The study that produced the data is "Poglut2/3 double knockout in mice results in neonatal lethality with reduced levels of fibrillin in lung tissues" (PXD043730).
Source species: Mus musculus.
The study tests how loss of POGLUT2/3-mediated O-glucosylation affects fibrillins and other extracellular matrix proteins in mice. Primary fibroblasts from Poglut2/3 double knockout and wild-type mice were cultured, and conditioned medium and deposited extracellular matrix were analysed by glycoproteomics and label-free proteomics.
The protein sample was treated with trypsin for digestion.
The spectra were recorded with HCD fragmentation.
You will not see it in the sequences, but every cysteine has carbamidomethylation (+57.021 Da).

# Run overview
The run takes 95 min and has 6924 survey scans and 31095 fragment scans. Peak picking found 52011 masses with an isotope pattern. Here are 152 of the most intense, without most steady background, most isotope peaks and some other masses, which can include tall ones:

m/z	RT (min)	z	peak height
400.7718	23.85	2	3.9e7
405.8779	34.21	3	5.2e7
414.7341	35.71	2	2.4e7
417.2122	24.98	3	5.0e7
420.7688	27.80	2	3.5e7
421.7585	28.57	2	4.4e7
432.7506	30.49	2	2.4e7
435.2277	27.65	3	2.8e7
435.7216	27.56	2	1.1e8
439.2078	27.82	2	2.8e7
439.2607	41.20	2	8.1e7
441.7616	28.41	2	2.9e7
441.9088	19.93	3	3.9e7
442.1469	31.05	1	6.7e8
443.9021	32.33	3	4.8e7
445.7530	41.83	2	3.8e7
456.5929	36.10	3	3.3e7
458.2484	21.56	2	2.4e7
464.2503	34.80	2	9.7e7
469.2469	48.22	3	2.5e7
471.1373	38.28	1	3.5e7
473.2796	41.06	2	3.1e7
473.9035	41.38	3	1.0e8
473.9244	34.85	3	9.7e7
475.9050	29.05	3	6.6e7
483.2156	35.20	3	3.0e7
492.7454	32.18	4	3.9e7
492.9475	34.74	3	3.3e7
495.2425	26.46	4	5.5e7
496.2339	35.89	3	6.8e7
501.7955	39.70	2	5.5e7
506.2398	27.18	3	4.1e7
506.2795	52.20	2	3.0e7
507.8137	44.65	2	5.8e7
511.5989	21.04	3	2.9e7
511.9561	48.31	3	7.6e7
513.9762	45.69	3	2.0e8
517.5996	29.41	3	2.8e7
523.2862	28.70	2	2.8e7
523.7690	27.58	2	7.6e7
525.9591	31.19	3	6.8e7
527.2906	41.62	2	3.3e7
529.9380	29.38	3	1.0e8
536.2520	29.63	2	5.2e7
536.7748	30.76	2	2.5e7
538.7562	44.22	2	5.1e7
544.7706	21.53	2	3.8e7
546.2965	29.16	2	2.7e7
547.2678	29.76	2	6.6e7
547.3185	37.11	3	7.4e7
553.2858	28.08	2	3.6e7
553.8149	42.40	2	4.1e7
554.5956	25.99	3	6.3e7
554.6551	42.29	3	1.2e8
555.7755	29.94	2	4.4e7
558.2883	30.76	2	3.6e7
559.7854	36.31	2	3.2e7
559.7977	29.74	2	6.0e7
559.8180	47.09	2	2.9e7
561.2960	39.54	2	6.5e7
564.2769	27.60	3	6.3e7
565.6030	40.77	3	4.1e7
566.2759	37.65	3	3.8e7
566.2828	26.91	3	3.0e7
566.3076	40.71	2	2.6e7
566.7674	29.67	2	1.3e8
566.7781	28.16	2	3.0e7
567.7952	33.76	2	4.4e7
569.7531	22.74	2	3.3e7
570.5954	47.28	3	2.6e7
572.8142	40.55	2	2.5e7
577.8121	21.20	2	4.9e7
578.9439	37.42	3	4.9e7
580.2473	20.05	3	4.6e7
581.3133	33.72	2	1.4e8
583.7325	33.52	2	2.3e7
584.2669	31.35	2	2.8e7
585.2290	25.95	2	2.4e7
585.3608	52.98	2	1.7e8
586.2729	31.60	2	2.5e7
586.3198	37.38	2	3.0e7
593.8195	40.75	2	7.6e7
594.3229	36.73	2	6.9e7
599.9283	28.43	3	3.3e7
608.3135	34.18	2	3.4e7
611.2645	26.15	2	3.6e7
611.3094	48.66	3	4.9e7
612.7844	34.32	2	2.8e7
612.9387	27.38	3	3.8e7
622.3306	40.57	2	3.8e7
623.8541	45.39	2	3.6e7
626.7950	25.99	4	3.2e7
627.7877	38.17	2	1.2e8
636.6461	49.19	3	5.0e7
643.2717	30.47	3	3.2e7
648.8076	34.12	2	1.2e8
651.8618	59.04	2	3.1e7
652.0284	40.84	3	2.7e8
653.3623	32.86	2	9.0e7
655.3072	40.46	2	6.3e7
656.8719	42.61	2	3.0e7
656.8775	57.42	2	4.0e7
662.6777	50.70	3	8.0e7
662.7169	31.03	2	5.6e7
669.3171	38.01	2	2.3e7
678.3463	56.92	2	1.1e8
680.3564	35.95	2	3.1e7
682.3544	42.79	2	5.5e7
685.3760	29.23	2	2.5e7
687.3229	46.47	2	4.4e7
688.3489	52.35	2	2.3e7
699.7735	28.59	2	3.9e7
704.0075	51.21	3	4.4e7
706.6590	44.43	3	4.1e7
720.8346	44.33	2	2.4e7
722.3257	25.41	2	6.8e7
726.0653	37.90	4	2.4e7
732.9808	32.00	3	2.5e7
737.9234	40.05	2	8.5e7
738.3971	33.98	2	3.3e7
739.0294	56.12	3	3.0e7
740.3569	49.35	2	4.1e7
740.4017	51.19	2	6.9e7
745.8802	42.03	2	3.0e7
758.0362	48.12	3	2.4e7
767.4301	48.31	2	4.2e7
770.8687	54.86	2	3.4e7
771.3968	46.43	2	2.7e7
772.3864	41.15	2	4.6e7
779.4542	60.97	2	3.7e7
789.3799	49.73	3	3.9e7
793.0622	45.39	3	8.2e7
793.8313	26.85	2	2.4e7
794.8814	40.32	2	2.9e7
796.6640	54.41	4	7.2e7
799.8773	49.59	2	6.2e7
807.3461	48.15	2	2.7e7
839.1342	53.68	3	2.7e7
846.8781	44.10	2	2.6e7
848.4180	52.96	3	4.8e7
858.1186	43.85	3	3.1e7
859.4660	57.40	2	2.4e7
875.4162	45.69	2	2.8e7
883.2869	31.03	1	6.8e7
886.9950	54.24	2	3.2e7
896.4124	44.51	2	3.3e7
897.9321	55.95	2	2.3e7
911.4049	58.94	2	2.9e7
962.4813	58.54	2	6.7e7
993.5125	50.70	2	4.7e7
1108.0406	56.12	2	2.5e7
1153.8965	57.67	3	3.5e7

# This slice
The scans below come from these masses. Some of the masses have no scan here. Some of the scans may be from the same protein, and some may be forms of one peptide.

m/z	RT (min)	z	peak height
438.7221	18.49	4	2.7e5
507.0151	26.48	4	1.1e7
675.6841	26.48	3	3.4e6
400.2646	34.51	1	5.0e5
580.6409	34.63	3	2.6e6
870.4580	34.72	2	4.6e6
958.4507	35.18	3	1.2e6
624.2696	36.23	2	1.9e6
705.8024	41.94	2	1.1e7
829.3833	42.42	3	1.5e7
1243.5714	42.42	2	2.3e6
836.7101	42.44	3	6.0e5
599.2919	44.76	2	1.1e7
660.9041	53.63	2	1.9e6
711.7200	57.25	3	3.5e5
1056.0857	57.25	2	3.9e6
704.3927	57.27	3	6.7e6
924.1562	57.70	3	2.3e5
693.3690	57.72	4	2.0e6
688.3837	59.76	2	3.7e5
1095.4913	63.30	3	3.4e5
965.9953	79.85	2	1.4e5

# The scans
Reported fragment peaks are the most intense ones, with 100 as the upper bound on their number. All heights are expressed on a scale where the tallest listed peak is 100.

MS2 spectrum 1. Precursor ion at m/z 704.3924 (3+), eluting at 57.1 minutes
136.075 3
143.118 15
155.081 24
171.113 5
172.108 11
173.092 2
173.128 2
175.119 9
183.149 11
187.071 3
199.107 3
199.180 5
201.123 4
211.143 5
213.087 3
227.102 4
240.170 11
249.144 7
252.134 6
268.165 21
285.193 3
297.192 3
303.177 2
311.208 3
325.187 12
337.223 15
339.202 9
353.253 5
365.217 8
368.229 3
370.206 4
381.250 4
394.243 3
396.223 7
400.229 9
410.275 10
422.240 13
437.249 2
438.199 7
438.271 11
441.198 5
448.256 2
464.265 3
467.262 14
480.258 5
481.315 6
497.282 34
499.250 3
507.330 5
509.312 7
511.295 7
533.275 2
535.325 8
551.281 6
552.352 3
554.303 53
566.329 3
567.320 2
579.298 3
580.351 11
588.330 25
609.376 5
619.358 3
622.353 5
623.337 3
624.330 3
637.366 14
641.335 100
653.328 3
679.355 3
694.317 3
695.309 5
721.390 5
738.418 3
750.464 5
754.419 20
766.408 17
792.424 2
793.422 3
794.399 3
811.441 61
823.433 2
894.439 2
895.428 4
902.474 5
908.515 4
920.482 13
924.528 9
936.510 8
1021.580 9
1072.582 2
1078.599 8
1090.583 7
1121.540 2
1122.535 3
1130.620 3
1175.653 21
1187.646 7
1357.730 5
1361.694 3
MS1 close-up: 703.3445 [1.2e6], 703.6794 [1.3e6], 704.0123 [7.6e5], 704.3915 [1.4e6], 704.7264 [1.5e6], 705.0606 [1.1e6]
What each peak is:
mz,ion
143.118,a2
155.081,PG internal
171.113,b2
173.128,IS-CO internal
175.119,y1
183.149,LP-CO internal
187.071,GE internal
199.107,EP-CO internal
201.123,IS internal
211.143,LP internal
227.102,EP internal
240.170,a3
249.144,y5^2
252.134,PGP internal
268.165,b3
297.192,a4
303.177,y3
325.187,b4
339.202,PGIA internal
365.217,PGPL internal
381.250,LPGI internal
396.223,PGIAG internal
400.229,y4
410.275,a5
422.240,PGPLG internal
438.271,b5
467.262,PGIAGA internal
480.258,y5-NH3
481.315,a6
497.282,y5
509.312,b6
511.295,y11^2
535.325,PGPLGI internal
554.303,y6
566.329,b7
588.330,y13^2
619.358,b8-H2O
637.366,b8
641.335,y7
754.419,y8
811.441,y9
908.515,a11
924.528,y10
936.510,b11
1021.580,y11
1072.582,b13-H2O
1078.599,y12
1090.583,b13
1175.653,y13
1187.646,b14
Sequences that fit:
- GLPGIAGALGEPGPLGISGPPGAR | confident
Source protein: Collagen alpha-2(I) chain (Col1a2, Q01149)

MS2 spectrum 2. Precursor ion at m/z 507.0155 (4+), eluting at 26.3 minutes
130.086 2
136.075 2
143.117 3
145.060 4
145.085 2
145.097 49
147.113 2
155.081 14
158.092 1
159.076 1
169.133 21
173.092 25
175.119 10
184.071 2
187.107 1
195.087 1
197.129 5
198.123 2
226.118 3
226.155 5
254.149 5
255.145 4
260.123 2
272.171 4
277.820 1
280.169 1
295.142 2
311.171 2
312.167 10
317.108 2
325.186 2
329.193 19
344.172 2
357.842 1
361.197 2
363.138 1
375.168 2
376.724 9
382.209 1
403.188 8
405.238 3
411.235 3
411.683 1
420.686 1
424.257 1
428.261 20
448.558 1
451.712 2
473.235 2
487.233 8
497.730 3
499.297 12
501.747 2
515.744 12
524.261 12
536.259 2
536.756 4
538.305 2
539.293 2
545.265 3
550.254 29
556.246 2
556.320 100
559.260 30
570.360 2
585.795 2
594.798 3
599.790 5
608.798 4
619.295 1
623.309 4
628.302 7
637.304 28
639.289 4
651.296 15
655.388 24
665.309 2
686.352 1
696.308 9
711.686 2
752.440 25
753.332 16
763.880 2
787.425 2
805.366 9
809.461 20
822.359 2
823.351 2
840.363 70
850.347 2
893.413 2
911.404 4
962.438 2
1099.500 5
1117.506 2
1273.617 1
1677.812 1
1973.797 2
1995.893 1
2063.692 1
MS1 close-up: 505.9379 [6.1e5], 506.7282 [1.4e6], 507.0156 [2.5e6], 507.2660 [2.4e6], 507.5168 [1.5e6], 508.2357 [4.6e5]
What each peak is:
mz,ion
145.060,GS internal
155.081,PG internal
158.092,y1-NH3
169.133,PV-CO internal
175.119,y1
187.107,SV internal
195.087,b2
197.129,PV internal
226.118,GPA internal
254.149,VGP internal
255.145,y2-NH3
272.171,y2
311.171,GPVG internal
312.167,y3-NH3
325.186,PVGA internal
329.193,y3
376.724,y8^2
403.188,b8^2
405.238,y9^2
411.235,y4-NH3
424.257,PVGAV internal
428.261,y4
451.712,b9^2
487.233,b10^2
499.297,y5
515.744,b11^2
539.293,y6-NH3
550.254,b12-H2O^2
556.320,y6
559.260,b12^2
599.790,b13-H2O^2
608.798,b13^2
628.302,b14-H2O^2
637.304,b14^2
651.296,b6
655.388,y7
752.440,y8
763.880,b17^2
805.366,b8
809.461,y9
1099.500,b12-H2O
1117.506,b12
Sequences that fit:
- HGNRGEPGPAGSVGPVGAVGPR | confident
Source protein: Collagen alpha-2(I) chain (Col1a2, Q01149)

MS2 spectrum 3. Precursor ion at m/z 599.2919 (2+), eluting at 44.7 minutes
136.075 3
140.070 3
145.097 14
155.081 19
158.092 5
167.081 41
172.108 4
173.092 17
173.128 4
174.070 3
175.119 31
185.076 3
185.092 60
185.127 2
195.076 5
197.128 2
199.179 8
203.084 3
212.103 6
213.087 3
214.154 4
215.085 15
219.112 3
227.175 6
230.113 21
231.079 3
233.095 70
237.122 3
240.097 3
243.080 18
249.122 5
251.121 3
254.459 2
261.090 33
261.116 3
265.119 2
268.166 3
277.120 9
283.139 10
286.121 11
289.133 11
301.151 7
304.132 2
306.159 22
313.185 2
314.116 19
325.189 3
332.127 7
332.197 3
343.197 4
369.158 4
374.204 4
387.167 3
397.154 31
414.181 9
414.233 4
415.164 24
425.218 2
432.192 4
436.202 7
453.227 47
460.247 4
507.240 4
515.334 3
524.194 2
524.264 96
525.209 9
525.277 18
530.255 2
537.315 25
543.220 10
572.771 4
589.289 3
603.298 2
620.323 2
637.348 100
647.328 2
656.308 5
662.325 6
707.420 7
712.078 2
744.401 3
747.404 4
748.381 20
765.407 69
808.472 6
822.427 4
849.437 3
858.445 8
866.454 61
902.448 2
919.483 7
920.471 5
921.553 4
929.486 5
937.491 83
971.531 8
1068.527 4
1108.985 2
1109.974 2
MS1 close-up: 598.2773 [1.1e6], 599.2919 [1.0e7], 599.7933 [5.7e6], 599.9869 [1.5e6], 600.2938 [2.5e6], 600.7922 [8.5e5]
What each peak is:
mz,ion
145.097,AT-CO internal
155.081,AT-H2O internal
158.092,y1-NH3
173.092,AT internal
175.119,y1
185.127,LA internal
203.084,MA internal
212.103,TQ-H2O internal
219.112,AF internal
230.113,TQ internal
233.095,a2
243.080,b2-H2O
261.090,b2
283.139,ATQ-H2O internal
289.133,y2-NH3
301.151,ATQ internal
304.132,a3
306.159,y2
313.185,QLA internal
314.116,b3-H2O
325.189,TQL-H2O internal
332.127,b3
332.197,LAF internal
343.197,TQL internal
414.233,ATQL internal
415.164,b4-H2O
425.218,y7-NH3^2
432.192,MATQ internal
436.202,y3-NH3
453.227,y3
460.247,y8-H2O^2
507.240,y4-NH3
524.264,y4
543.220,b5-H2O
620.323,y5-NH3
637.348,y5
656.308,b6-H2O
748.381,y6-NH3
765.407,y6
866.454,y7
919.483,y8-H2O
920.471,y8-NH3
937.491,y8
1068.527,y9
Sequences that fit:
- EMATQLAFMR | confident
Source protein: Collagen alpha-2(I) chain (Col1a2, Q01149)

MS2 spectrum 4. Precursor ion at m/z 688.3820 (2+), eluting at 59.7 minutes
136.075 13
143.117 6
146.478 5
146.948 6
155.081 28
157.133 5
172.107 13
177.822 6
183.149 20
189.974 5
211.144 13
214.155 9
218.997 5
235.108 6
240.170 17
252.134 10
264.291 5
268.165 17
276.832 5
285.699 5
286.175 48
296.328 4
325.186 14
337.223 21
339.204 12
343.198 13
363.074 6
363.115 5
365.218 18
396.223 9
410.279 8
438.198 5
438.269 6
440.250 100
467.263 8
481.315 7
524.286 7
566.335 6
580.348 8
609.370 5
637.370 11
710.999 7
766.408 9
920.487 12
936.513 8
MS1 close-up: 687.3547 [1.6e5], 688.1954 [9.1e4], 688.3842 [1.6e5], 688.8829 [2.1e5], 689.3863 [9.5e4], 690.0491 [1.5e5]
Compared with scan 1, the neutral mass is about 735.41 Da lighter. Shared peaks include that scan's b3, b4, b5, b7, b8 and b11. Moved by the same mass: scan 1's y11 to 286.175 (y3 here), y12 to 343.198 (y4 here), y13 to 440.250 (y5 here).
What each peak is:
mz,ion
143.117,a2
155.081,PG internal
183.149,LP-CO internal
211.144,LP internal
240.170,a3
252.134,PGP internal
268.165,b3
286.175,y3
325.186,b4
339.204,PGIA internal
343.198,y4
365.218,PGPL internal
396.223,PGIAG internal
438.269,b5
440.250,y5
467.263,PGIAGA internal
566.335,b7
609.370,a8
637.370,b8
920.487,y11-H2O
936.513,b11
Sequences that fit:
- GLPGIAGALGEPGPLG | confident
Source protein: Collagen alpha-2(I) chain (Col1a2, Q01149)

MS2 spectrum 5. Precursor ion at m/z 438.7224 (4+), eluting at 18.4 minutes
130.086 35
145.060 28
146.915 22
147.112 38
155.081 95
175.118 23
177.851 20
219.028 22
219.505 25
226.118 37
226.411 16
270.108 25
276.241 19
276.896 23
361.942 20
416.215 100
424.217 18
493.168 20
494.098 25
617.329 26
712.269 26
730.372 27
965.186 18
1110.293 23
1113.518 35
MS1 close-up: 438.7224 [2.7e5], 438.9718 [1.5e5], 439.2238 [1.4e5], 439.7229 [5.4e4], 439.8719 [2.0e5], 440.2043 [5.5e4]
What each peak is:
mz,ion
130.086,y1-NH3
147.112,y1
155.081,b2
270.108,PGD internal
416.215,y4
730.372,y7
Sequences that fit:
- GPSGPQGIRGDKGEPGDK | tentative
Source protein: Collagen alpha-2(I) chain (Col1a2, Q01149), if the peptide is right

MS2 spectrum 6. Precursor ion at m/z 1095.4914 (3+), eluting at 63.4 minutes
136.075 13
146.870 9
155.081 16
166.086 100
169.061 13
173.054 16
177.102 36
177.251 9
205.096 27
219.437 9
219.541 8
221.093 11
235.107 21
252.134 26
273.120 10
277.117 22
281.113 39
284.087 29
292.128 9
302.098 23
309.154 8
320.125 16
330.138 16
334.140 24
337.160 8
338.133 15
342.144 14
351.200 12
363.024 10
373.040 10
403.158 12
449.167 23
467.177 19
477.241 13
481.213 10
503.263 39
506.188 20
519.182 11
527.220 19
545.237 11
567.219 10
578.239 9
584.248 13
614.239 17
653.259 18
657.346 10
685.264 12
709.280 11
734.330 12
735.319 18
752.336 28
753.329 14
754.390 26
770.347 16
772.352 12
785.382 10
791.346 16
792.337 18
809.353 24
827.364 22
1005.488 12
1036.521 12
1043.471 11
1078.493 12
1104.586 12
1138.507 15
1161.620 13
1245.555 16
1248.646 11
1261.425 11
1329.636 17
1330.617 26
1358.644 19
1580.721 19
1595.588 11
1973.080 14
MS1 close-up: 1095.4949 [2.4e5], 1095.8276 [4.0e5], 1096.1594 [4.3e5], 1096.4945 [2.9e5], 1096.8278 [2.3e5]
What each peak is:
mz,ion
136.075,immonium Y
166.086,y1
252.134,GPP internal
273.120,b3
281.113,y2
284.087,EGD-H2O internal
302.098,EGD internal
309.154,GPPG internal
320.125,y3-H2O
330.138,b4
334.140,GFE internal
338.133,y3
351.200,PPGV internal
449.167,y4-H2O
467.177,y4
503.263,PPGPPG internal
527.220,b6-H2O
545.237,b6
584.248,b7-H2O
614.239,y5
653.259,y6-H2O
752.336,b9-H2O
753.329,b9-NH3
770.347,b9
809.353,b10-H2O
827.364,b10
1078.493,b13
1329.636,b16
1580.721,b19
Sequences that fit:
- GSQGSQGPAGPPGPPGPPGPPGVSGGGYDFGFEGDF | fairly confident
Source protein: Collagen alpha-2(I) chain (Col1a2, Q01149)

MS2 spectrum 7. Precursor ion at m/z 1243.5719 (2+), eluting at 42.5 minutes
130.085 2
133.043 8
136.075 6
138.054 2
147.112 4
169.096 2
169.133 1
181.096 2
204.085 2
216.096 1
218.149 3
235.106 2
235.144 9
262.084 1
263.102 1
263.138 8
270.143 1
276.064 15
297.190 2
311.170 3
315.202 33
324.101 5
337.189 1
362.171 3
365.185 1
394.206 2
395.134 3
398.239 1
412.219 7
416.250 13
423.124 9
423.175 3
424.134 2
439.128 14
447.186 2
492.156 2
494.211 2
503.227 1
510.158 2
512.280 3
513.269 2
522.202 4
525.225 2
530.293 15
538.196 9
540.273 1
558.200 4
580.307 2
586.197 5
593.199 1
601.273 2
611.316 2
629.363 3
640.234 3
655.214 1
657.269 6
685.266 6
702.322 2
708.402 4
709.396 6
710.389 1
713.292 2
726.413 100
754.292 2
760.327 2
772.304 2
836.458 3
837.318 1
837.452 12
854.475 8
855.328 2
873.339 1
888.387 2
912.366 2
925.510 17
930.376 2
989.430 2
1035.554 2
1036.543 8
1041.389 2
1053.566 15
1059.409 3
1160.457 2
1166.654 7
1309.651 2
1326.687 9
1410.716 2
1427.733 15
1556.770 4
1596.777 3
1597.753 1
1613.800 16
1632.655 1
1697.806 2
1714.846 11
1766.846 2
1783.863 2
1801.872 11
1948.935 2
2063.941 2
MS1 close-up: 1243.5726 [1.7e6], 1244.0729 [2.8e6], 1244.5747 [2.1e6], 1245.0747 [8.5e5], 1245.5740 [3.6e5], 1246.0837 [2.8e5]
What each peak is:
mz,ion
130.085,y1-NH3
133.043,immonium C(cam)
136.075,immonium Y
147.112,y1
169.096,PA internal
216.096,NT internal
218.149,y2
235.106,FS internal
235.144,a2
262.084,TC internal
263.102,DF internal
263.138,b2
270.143,TPA internal
276.064,CD internal
297.190,y3-H2O
311.170,PVN internal
315.202,y3
324.101,YC internal
398.239,y4-H2O
412.219,PVNT internal
416.250,y4
423.175,b3
439.128,YCD internal
503.227,TCIQ internal
512.280,y5-H2O
513.269,y5-NH3
530.293,y5
538.196,b4
580.307,PVNTPA internal
586.197,YCDF internal
629.363,y6
657.269,a5
685.266,b5
708.402,y7-H2O
709.396,y7-NH3
726.413,y7
754.292,b6-H2O
772.304,b6
836.458,y8-H2O
837.452,y8-NH3
854.475,y8
855.328,b7-H2O
873.339,b7
912.366,b8-H2O
925.510,y9
930.376,b8
1035.554,y10-H2O
1036.543,y10-NH3
1041.389,b9-H2O
1053.566,y10
1059.409,b9
1160.457,b10
1166.654,y11
1309.651,y12-NH3
1326.687,y12
1410.716,y13-NH3
1427.733,y13
1556.770,y14
1596.777,y15-NH3
1613.800,y15
1632.655,b14
1697.806,y16-NH3
1714.846,y16
1783.863,y17-H2O
1801.872,y17
1948.935,y18
2063.941,y19
Sequences that fit:
- VYCDFSTGETCIQAQPVNTPAK | confident
Source protein: Collagen alpha-2(I) chain (Col1a2, Q01149)

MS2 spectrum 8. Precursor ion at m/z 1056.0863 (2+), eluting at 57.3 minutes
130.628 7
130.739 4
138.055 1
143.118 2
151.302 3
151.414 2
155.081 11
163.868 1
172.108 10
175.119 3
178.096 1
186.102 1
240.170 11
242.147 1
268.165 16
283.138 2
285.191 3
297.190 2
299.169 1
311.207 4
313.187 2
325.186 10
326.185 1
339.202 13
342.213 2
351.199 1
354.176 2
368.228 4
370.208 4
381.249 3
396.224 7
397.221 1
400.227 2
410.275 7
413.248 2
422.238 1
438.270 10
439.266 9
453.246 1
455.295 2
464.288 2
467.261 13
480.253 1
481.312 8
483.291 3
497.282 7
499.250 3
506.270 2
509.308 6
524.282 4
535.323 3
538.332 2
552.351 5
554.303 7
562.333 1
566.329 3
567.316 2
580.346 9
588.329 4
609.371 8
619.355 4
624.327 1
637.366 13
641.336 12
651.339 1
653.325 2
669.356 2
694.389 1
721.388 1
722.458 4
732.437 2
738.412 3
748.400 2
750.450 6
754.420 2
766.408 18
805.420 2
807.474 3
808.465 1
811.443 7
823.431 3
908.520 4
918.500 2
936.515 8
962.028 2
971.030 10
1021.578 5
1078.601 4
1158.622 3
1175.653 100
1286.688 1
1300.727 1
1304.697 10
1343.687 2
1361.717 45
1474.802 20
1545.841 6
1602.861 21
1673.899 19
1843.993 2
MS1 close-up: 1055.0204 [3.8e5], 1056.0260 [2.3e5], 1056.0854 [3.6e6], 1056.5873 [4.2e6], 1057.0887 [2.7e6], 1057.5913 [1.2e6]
Same neutral mass as scan 1, in a different charge state and at about the same time. Shared peaks include scan 1's y6, y7, y8, y9, y11, y12, y13 and y13^2.
What each peak is:
mz,ion
143.118,a2
155.081,PG internal
175.119,y1
240.170,a3
242.147,GIA internal
268.165,b3
297.190,a4
299.169,GIAG internal
313.187,IAGA internal
325.186,b4
339.202,PGIA internal
381.249,LPGI internal
396.224,PGIAG internal
400.227,y4
410.275,a5
422.238,PGPLG internal
438.270,b5
467.261,PGIAGA internal
480.253,y5-NH3
481.312,a6
497.282,y5
509.308,b6
535.323,PGPLGI internal
538.332,a7
554.303,y6
566.329,b7
588.329,y13^2
609.371,a8
619.355,b8-H2O
637.366,b8
641.336,y7
722.458,a9
732.437,b9-H2O
750.450,b9
754.420,y8
807.474,b10
811.443,y9
908.520,a11
918.500,b11-H2O
936.515,b11
962.028,y22-H2O^2
971.030,y22^2
1021.578,y11
1078.601,y12
1158.622,y13-NH3
1175.653,y13
1286.688,y14-H2O
1300.727,b15
1304.697,y14
1361.717,y15
1474.802,y16
1545.841,y17
1602.861,y18
1673.899,y19
1843.993,y21
Sequences that fit:
- GLPGIAGALGEPGPLGISGPPGAR | confident
Source protein: Collagen alpha-2(I) chain (Col1a2, Q01149)

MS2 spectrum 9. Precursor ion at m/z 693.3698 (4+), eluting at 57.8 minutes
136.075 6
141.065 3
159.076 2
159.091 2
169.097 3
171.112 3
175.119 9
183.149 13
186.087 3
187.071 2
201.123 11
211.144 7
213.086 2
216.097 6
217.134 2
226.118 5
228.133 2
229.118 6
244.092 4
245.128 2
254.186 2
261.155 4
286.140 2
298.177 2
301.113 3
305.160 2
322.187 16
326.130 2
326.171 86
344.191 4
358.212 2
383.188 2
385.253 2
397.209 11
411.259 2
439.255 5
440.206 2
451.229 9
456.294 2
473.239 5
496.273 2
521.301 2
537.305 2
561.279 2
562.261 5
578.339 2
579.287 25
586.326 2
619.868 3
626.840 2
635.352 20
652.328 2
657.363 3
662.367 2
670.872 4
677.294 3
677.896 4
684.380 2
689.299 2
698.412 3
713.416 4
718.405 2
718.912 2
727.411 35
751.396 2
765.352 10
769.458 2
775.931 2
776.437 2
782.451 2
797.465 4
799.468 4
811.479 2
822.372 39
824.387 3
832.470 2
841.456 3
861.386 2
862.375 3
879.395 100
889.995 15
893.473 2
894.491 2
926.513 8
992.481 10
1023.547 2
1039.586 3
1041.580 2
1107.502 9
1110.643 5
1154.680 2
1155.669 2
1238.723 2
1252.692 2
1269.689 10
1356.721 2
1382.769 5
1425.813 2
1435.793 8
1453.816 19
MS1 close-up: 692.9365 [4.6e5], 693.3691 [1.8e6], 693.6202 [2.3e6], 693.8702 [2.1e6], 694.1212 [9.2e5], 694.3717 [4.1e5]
What each peak is:
mz,ion
159.076,AD-CO internal
169.097,AP internal
171.112,IG internal
175.119,y1
183.149,LP-CO internal
186.087,GGA internal
187.071,AD internal
201.123,LD-CO internal
211.144,LP internal
216.097,b2
217.134,PF-CO internal
226.118,y3^2
228.133,IGG internal
229.118,LD internal
244.092,DQ internal
245.128,PF internal
286.140,DIG internal
301.113,GGAD internal
305.160,y2-NH3
322.187,y2
326.171,PLD internal
344.191,b3
358.212,LPF internal
397.209,DIAP internal
439.255,b8-NH3^2
440.206,y8^2
451.229,y3
473.239,PFLD internal
496.273,PLDIG internal
521.301,b9^2
561.279,y4-H2O
562.261,y4-NH3
579.287,y4
586.326,PFLDI internal
626.840,b11-NH3^2
635.352,b11^2
657.363,PFLDIA internal
677.294,y5-NH3
684.380,b6
718.405,b13-H2O^2
718.912,b13-H2O^2 M+1
727.411,b13^2
751.396,y14^2
765.352,y6
775.931,b14^2
776.437,b14^2 M+1
797.465,b7
822.372,y7
832.470,b15^2
861.386,y8-H2O
862.375,y8-NH3
879.395,y8
889.995,b16^2
992.481,y9
1041.580,b9
1107.502,y10
1154.680,b10
1269.689,b11
1382.769,b12
1425.813,a13
1435.793,b13-H2O
1453.816,b13
Sequences that fit:
- TNKPSRLPFLDIAPLDIGGADQEFR | confident
Source protein: Collagen alpha-2(I) chain (Col1a2, Q01149)

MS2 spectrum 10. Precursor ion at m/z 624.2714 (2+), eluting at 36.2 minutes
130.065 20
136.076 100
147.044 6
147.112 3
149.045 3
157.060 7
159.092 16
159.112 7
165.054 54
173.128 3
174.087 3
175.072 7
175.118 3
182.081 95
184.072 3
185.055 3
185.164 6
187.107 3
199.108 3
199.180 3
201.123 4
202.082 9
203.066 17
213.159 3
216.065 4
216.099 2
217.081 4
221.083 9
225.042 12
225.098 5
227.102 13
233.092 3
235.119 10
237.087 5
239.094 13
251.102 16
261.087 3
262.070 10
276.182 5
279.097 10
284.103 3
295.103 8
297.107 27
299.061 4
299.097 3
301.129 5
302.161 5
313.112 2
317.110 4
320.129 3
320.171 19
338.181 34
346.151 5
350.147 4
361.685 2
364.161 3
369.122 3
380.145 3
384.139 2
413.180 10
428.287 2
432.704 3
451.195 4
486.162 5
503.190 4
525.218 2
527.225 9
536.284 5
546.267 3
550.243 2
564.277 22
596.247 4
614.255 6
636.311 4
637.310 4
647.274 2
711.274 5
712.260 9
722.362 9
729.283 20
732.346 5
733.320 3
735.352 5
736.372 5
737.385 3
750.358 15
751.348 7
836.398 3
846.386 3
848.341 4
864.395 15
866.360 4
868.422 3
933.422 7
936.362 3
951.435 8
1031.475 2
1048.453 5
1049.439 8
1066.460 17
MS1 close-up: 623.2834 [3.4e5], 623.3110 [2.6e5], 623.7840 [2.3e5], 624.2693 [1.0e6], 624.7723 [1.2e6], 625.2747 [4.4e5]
What each peak is:
mz,ion
136.076,immonium Y
159.092,immonium W
173.128,a2
174.087,NS-CO internal
175.072,SD-CO internal
182.081,y1
184.072,NS-H2O internal
185.055,SD-H2O internal
199.108,PE-CO internal
201.123,b2
202.082,NS internal
203.066,SD internal
225.098,SH internal
227.102,PE internal
235.119,HP internal
279.097,y2-H2O
297.107,y2
299.097,NSD-H2O internal
301.129,WN internal
317.110,NSD internal
320.171,b3-H2O
338.181,b3
346.151,HPE-H2O internal
364.161,HPE internal
384.139,y3
413.180,PEW internal
432.704,b7^2
451.195,SHPE internal
503.190,WNSD internal
525.218,b9-NH3^2
527.225,PEWN internal
536.284,a5
546.267,b5-H2O
550.243,HPEW internal
564.277,b5
614.255,PEWNS internal
722.362,a6
729.283,PEWNSD internal
732.346,b6-H2O
750.358,b6
836.398,a7
846.386,b7-H2O
864.395,b7
933.422,b8-H2O
951.435,b8
1048.453,b9-H2O
1049.439,b9-NH3
1066.460,b9
Sequences that fit:
- LSHPEWNSDY | confident
Source protein: Collagen alpha-2(I) chain (Col1a2, Q01149)

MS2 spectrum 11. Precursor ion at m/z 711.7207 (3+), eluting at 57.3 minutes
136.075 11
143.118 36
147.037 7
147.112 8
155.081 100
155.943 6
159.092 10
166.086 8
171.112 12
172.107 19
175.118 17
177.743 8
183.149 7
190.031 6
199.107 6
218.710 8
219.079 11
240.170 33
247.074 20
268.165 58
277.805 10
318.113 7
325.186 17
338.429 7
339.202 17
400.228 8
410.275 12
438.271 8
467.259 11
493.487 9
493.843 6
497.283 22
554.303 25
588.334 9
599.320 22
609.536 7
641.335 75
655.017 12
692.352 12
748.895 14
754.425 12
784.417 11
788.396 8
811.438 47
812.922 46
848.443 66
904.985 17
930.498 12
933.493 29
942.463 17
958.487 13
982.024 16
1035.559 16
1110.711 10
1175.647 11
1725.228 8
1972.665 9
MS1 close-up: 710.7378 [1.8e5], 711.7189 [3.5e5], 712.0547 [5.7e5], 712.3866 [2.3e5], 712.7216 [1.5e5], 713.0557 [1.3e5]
Compared with scan 8, this peptide measures about 21.98 Da heavier. Shared peaks include that scan's y4, y5, y6, y7, y8, y9, y13 and y13^2. Shifted by that mass, divided by the ion's charge: scan 8's b11 to 958.487, y22^2 to 982.024.
What each peak is:
mz,ion
143.118,a2
155.081,PG internal
171.112,b2
175.118,y1
240.170,a3
268.165,b3
325.186,b4
339.202,PGIA internal
400.228,y4
410.275,a5
438.271,b5
467.259,PGIAGA internal
497.283,y5
554.303,y6
588.334,y13^2
641.335,y7
655.017,y22^3
692.352,y15^2
748.895,y16^2
754.425,y8
784.417,y17^2
811.438,y9
812.922,y18^2
848.443,y19^2
904.985,y20^2
930.498,a11
933.493,y21^2
958.487,b11
982.024,y22^2
1175.647,y13
Sequences that fit:
- GLPGIAGALGEPGPLGISGPPGAR + a sodium ion in place of a proton (+21.982 Da) (site open) | fairly confident
Source protein: Collagen alpha-2(I) chain (Col1a2, Q01149)

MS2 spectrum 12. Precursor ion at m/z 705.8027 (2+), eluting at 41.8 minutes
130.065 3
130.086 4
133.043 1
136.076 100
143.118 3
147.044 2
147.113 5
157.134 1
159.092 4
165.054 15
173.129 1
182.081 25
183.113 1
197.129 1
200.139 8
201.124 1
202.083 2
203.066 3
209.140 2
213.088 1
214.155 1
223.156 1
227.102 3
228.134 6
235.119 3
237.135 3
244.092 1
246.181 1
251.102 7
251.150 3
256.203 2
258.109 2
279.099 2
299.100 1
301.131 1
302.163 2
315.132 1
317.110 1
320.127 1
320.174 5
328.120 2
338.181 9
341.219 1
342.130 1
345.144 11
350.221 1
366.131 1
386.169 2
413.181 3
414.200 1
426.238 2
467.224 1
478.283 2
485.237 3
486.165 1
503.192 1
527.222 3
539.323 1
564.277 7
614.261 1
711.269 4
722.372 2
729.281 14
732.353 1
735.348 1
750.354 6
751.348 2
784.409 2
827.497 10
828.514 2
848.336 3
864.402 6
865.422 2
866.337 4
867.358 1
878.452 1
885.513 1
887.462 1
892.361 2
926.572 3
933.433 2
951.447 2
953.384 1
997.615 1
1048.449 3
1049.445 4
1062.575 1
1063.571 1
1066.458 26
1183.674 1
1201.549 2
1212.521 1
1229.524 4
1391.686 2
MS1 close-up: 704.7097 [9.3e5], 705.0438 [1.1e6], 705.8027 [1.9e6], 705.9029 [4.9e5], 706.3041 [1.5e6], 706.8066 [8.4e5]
Compared with scan 10, the neutral mass is about 163.06 Da heavier. The peaks in common include scan 10's b2, b3, b5, b6, b7, b9 and y1.
What each peak is:
mz,ion
136.076,immonium Y
159.092,immonium W
173.129,a2
182.081,y1
183.113,b2-H2O
201.124,b2
202.083,NS internal
203.066,SD internal
227.102,PE internal
235.119,HP internal
251.102,DY-CO internal
279.099,DY internal
299.100,NSD-H2O internal
301.131,WN internal
317.110,NSD internal
320.174,b3-H2O
338.181,b3
345.144,y2
366.131,SDY internal
413.181,PEW internal
503.192,WNSD internal
527.222,PEWN internal
564.277,b5
729.281,PEWNSD internal
732.353,b6-H2O
750.354,b6
864.402,b7
933.433,b8-H2O
1048.449,b9-H2O
1049.445,b9-NH3
1066.458,b9
1229.524,b10
Sequences that fit:
- LSHPEWNSDYY | confident
Source protein: Collagen alpha-2(I) chain (Col1a2, Q01149)

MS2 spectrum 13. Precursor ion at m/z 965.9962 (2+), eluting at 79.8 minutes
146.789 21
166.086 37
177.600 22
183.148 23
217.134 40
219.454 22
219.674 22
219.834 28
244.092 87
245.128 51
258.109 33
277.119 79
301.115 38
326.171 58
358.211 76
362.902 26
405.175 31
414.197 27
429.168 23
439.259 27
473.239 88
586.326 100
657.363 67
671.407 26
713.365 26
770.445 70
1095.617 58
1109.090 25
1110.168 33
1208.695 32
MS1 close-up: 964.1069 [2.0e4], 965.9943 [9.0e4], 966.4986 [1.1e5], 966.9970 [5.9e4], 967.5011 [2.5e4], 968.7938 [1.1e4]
What each peak is:
mz,ion
166.086,y1
183.148,a2
244.092,GAD internal
277.119,y2-H2O
301.115,GGAD internal
326.171,PLD internal
358.211,b3
405.175,y3-H2O
473.239,PFLD internal
586.326,b5
657.363,PFLDIA internal
770.445,b7
1095.617,b10
1208.695,b11
Sequences that fit:
- LPFLDIAPLDIGGADQEF | fairly confident
Source protein: Collagen alpha-2(I) chain (Col1a2, Q01149)

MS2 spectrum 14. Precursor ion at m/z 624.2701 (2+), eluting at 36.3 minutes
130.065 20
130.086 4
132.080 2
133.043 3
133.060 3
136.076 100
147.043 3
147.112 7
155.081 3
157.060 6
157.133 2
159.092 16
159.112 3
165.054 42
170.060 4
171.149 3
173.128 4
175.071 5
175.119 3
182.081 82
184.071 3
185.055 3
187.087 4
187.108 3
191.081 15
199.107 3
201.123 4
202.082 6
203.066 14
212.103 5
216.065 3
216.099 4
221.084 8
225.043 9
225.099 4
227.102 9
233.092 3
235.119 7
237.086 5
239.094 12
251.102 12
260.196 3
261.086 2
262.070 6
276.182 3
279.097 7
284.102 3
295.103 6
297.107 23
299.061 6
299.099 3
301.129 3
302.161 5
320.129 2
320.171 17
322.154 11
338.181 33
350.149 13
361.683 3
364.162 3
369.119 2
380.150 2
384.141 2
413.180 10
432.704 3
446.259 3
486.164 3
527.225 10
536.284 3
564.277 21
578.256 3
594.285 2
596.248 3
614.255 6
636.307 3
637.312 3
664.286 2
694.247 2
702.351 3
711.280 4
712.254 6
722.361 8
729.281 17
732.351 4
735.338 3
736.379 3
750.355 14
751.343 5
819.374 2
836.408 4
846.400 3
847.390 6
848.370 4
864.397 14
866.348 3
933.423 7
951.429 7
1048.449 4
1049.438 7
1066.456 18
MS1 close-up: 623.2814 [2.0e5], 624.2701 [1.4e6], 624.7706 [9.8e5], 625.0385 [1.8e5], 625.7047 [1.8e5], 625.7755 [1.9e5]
Same precursor as scan 10 and at about the same time. Recurring here: that scan's b6, b7, b7^2, b8, b9, y1, y2 and y3.
What each peak is:
mz,ion
136.076,immonium Y
159.092,immonium W
173.128,a2
175.071,SD-CO internal
182.081,y1
184.071,NS-H2O internal
185.055,SD-H2O internal
199.107,PE-CO internal
201.123,b2
202.082,NS internal
203.066,SD internal
225.099,SH internal
227.102,PE internal
235.119,HP internal
279.097,y2-H2O
297.107,y2
301.129,WN internal
320.171,b3-H2O
338.181,b3
364.162,HPE internal
384.141,y3
413.180,PEW internal
432.704,b7^2
527.225,PEWN internal
536.284,a5
564.277,b5
614.255,PEWNS internal
722.361,a6
729.281,PEWNSD internal
732.351,b6-H2O
750.355,b6
836.408,a7
864.397,b7
933.423,b8-H2O
951.429,b8
1048.449,b9-H2O
1049.438,b9-NH3
1066.456,b9
Sequences that fit:
- LSHPEWNSDY | confident
Source protein: Collagen alpha-2(I) chain (Col1a2, Q01149)

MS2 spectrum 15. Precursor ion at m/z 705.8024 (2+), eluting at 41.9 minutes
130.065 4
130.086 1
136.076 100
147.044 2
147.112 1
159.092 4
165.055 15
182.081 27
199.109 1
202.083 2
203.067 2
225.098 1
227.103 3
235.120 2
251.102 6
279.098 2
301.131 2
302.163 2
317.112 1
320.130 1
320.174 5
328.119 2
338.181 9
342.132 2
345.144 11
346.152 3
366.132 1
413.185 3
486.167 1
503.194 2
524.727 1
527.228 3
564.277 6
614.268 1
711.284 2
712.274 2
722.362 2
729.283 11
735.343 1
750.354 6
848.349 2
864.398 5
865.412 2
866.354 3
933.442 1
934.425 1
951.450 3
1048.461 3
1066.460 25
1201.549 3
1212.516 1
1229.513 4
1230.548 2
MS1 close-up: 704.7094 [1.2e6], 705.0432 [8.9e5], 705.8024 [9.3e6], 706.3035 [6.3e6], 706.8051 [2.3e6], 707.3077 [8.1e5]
Same precursor as scan 12 and at about the same time. The peaks in common include scan 12's b3, b5, b6, b7, b9, b10, y1 and y2.
What each peak is:
mz,ion
136.076,immonium Y
159.092,immonium W
182.081,y1
199.109,PE-CO internal
202.083,NS internal
203.067,SD internal
225.098,SH internal
227.103,PE internal
235.120,HP internal
251.102,DY-CO internal
279.098,DY internal
301.131,WN internal
317.112,NSD internal
320.174,b3-H2O
338.181,b3
345.144,y2
366.132,SDY internal
524.727,b9-H2O^2
527.228,PEWN internal
564.277,b5
722.362,a6
729.283,PEWNSD internal
750.354,b6
864.398,b7
1066.460,b9
1229.513,b10
Sequences that fit:
- LSHPEWNSDYY | confident
Source protein: Collagen alpha-2(I) chain (Col1a2, Q01149)

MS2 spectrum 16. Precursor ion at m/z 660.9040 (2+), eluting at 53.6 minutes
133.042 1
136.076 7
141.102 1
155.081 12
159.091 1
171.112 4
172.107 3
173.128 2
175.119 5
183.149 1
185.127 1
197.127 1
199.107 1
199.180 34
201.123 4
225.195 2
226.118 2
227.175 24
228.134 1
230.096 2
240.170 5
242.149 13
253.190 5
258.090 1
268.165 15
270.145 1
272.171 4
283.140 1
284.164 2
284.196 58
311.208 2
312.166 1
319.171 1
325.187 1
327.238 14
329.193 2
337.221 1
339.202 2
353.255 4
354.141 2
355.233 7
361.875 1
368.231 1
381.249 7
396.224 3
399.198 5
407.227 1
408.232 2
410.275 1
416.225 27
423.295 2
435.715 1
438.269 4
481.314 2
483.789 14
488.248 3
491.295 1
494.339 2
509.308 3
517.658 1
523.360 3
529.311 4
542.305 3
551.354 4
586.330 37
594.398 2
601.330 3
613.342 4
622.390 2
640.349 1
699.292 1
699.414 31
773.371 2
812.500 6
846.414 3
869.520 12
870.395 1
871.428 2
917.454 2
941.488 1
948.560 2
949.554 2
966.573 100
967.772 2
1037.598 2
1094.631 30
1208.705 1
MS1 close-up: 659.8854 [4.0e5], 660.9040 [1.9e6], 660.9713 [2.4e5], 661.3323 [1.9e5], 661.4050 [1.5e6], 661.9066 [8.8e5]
What each peak is:
mz,ion
155.081,PG internal
171.112,LG internal
175.119,y1
199.180,a2
226.118,GAP internal
227.175,b2
242.149,LGA internal
268.165,PGI internal
283.140,GAPG internal
284.196,b3
319.171,y3
325.187,GLPG internal
327.238,a4
337.221,b4-H2O
339.202,LGAP internal
355.233,b4
381.249,PGIL internal
399.198,y4-NH3
416.225,y4
438.269,PGILG internal
481.314,a6
483.789,y10^2
491.295,b6-H2O
509.308,b6
529.311,y5
551.354,PGILGL internal
586.330,y6
594.398,a7
622.390,b7
699.414,y7
812.500,y8
869.520,y9
948.560,y10-H2O
949.554,y10-NH3
966.573,y10
1094.631,y12
Sequences that fit:
- LLGAPGILGLPGSR | confident
Source protein: Collagen alpha-2(I) chain (Col1a2, Q01149)

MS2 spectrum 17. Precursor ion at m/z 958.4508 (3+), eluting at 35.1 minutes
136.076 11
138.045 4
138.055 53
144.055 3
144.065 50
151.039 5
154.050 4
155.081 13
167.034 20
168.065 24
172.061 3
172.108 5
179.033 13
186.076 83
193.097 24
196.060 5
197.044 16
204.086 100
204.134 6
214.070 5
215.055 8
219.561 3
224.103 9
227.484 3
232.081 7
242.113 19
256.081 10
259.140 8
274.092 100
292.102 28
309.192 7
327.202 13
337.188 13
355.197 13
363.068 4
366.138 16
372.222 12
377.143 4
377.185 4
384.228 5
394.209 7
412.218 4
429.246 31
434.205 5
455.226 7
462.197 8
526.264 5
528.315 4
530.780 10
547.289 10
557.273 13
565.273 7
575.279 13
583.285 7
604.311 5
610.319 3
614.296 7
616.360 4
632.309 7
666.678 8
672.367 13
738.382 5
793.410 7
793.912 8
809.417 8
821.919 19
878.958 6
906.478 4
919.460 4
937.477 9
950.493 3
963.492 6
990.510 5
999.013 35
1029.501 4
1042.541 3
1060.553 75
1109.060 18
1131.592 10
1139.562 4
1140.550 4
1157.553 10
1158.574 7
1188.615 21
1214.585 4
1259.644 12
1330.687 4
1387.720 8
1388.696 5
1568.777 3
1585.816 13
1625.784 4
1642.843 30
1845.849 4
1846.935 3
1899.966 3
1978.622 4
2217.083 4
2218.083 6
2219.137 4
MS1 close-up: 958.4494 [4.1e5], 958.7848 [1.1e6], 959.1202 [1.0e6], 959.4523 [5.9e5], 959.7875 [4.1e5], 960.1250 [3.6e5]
What each peak is:
mz,ion
136.076,immonium Y
138.055,HexNAc fragment oxonium
144.065,HexNAc fragment oxonium
155.081,PG internal
168.065,HexNAc-2H2O oxonium
186.076,HexNAc-H2O oxonium
193.097,a2
204.086,HexNAc oxonium
204.134,y2
224.103,PGS-H2O internal
242.113,PGS internal
274.092,NeuAc-H2O oxonium
292.102,NeuAc oxonium
355.197,y4-NH3
366.138,HexHexNAc oxonium
372.222,y4
412.218,y5-NH3
429.246,y5
434.205,a5
455.226,PTGAAG internal
462.197,b5
528.315,y6
530.780,y12^2
547.289,a6
557.273,b6-H2O
575.279,b6
604.311,a7
614.296,b7-H2O
632.309,b7
672.367,y8
793.410,y19^2
793.912,y19^2 M+1
809.417,y9
821.919,y20^2
906.478,y10
950.493,y23^2
963.492,y11
990.510,y24-NH3^2
999.013,y24^2
1029.501,b12
1042.541,y12-H2O
1060.553,y12
1109.060,Y0^2
1131.592,y13
1139.562,b14-H2O
1157.553,b14
1188.615,y14
1259.644,y15
1330.687,y16
1387.720,y17
1568.777,y19-NH3
1585.816,y19
1625.784,y20-NH3
1642.843,y20
1899.966,y23
2217.083,Y0
2218.083,Y0 M+1
Sequences that fit:
- GYPGSIGPTGAAGAPGPHGSVGPAGK with O-linked sugar of composition HexNAc1Hex1NeuAc1 (+656.228 Da); the site is not settled | fairly confident
Source protein: Collagen alpha-2(I) chain (Col1a2, Q01149)

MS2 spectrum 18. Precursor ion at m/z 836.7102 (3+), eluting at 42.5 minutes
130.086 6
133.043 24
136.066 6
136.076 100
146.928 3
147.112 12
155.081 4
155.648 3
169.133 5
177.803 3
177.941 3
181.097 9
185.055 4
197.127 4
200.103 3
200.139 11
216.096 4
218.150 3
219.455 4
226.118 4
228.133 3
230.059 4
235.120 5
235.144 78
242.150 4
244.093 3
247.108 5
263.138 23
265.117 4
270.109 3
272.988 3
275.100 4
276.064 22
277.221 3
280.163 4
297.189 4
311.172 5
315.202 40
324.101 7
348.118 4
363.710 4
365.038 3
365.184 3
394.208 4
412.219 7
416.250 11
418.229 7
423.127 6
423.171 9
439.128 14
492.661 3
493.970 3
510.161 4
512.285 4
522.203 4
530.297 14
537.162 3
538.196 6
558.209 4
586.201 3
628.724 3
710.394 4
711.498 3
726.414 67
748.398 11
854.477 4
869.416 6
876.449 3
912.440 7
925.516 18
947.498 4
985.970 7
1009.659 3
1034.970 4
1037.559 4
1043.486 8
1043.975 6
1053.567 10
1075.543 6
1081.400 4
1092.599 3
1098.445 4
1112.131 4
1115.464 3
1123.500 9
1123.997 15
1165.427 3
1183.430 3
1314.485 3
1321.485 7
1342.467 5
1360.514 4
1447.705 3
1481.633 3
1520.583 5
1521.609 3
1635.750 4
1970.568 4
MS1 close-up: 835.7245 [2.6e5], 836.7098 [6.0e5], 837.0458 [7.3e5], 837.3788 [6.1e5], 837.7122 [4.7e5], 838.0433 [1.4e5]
Relative to scan 7, this peptide measures about 21.98 Da heavier. Shared peaks include scan 7's y2, y3, y4, y5, y7, y8, y9 and y10. Moved by the same mass: that scan's b9 to 1081.400, y15 to 1635.750.
What each peak is:
mz,ion
130.086,y1-NH3
133.043,immonium C(cam)
136.076,immonium Y
147.112,y1
169.133,PV-CO internal
197.127,PV internal
200.103,QA internal
200.139,y2-H2O
216.096,NT internal
218.150,y2
226.118,QP internal
235.144,a2
242.150,IQ internal
263.138,b2
276.064,CD internal
297.189,y3-H2O
311.172,PVN internal
315.202,y3
324.101,YC internal
363.710,y7^2
412.219,PVNT internal
416.250,y4
423.171,b3
439.128,YCD internal
512.285,y5-H2O
530.297,y5
538.196,b4
586.201,YCDF internal
726.414,y7
854.477,y8
912.440,y17^2
925.516,y9
985.970,y18^2
1034.970,y19-NH3^2
1043.486,y19^2
1053.567,y10
1081.400,b9
1123.500,y20^2
1123.997,y20^2 M+1
1342.467,b11
1635.750,y15
Sequences that fit:
- VYCDFSTGETCIQAQPVNTPAK, carrying a sodium ion in place of a proton (+21.982 Da) at an undetermined site | fairly confident
Source protein: Collagen alpha-2(I) chain (Col1a2, Q01149)

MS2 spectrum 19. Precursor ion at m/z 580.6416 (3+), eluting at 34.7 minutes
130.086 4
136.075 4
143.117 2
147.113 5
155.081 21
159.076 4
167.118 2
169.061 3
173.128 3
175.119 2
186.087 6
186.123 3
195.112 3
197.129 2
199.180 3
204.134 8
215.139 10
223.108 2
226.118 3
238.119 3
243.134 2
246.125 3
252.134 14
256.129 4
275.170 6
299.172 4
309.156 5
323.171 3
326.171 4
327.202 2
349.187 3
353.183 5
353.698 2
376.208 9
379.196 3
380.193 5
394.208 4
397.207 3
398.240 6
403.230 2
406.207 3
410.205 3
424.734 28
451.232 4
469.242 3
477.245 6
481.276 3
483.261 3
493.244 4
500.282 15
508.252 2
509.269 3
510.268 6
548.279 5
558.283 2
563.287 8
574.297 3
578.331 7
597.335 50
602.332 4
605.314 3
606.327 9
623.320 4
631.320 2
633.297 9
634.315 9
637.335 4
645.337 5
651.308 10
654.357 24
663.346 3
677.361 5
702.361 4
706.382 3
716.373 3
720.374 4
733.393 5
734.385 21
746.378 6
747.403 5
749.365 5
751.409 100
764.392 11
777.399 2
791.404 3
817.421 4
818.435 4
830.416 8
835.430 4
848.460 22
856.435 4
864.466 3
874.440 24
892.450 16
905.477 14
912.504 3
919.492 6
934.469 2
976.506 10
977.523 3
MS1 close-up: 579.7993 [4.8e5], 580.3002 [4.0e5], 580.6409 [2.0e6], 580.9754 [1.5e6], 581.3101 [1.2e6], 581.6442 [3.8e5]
What each peak is:
mz,ion
130.086,y1-NH3
147.113,y1
155.081,GP internal
159.076,b2
167.118,PP-CO internal
186.123,y2-H2O
195.112,PP internal
204.134,y2
226.118,AGP internal
238.119,b3-H2O
252.134,GPP internal
256.129,b3
275.170,y3
299.172,y7^2
309.156,GPPG internal
323.171,AGPP internal
349.187,PPGP internal
353.183,b4
376.208,y9^2
394.208,PPGAA internal
403.230,y5
406.207,PGPPG internal
410.205,b5
424.734,y10^2
451.232,PPGAAG internal
477.245,PGPPGA internal
483.261,y6-NH3
493.244,PPGPSG internal
500.282,y6
509.269,PGPSGI internal
597.335,y7
633.297,b8-H2O
637.335,y8-NH3
651.308,b8
654.357,y8
734.385,y9-NH3
746.378,b9-H2O
751.409,y9
764.392,b9
817.421,b10-H2O
835.430,b10
848.460,y10
874.440,b11-H2O
892.450,b11
905.477,y11
Sequences that fit:
- TGPPGPSGIAGPPGPPGAAGK | confident
Source protein: Collagen alpha-2(I) chain (Col1a2, Q01149)

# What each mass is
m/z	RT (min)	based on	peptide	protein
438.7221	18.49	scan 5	GPSGPQGIRGDKGEPGDK (uncertain)	Col1a2, if the peptide is right
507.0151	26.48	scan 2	HGNRGEPGPAGSVGPVGAVGPR	Col1a2
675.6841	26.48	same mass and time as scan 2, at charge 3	HGNRGEPGPAGSVGPVGAVGPR	Col1a2
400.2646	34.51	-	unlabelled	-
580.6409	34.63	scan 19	TGPPGPSGIAGPPGPPGAAGK	Col1a2
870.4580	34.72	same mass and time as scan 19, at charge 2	TGPPGPSGIAGPPGPPGAAGK	Col1a2
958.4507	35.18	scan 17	GYPGSIGPTGAAGAPGPHGSVGPAGK and O-linked sugar of composition HexNAc1Hex1NeuAc1 (+656.228 Da), position not fixed by the fragments	Col1a2
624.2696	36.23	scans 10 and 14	LSHPEWNSDY	Col1a2
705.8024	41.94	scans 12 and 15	LSHPEWNSDYY	Col1a2
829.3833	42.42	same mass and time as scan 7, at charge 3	VYCDFSTGETCIQAQPVNTPAK	Col1a2
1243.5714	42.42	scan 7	VYCDFSTGETCIQAQPVNTPAK	Col1a2
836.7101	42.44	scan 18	VYCDFSTGETCIQAQPVNTPAK with a sodium ion in place of a proton (+21.982 Da); the site is not settled	Col1a2
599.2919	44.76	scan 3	EMATQLAFMR	Col1a2
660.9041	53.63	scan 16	LLGAPGILGLPGSR	Col1a2
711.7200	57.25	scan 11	GLPGIAGALGEPGPLGISGPPGAR + a sodium ion in place of a proton (+21.982 Da) (site open)	Col1a2
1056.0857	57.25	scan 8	GLPGIAGALGEPGPLGISGPPGAR	Col1a2
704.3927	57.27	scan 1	GLPGIAGALGEPGPLGISGPPGAR	Col1a2
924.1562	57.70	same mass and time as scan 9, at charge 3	TNKPSRLPFLDIAPLDIGGADQEFR	Col1a2
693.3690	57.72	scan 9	TNKPSRLPFLDIAPLDIGGADQEFR	Col1a2
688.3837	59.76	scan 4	GLPGIAGALGEPGPLG	Col1a2
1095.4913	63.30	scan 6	GSQGSQGPAGPPGPPGPPGPPGVSGGGYDFGFEGDF	Col1a2
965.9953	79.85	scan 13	LPFLDIAPLDIGGADQEF	Col1a2

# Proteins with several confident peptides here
- Scans 1, 2, 3, 4, 6, 7, 8, 9, 10, 11, 12, 13, 14, 15, 16, 17, 18 and 19: 13 peptides of Collagen alpha-2(I) chain (Col1a2, Q01149). These scans cover residues 801-821, 872-885, 889-912, 955-1002, 1087-1122, 1174-1184, 1199-1220, 1255-1264 and 1339-1363 of its 1372 residues. Scan 5 may belong here too.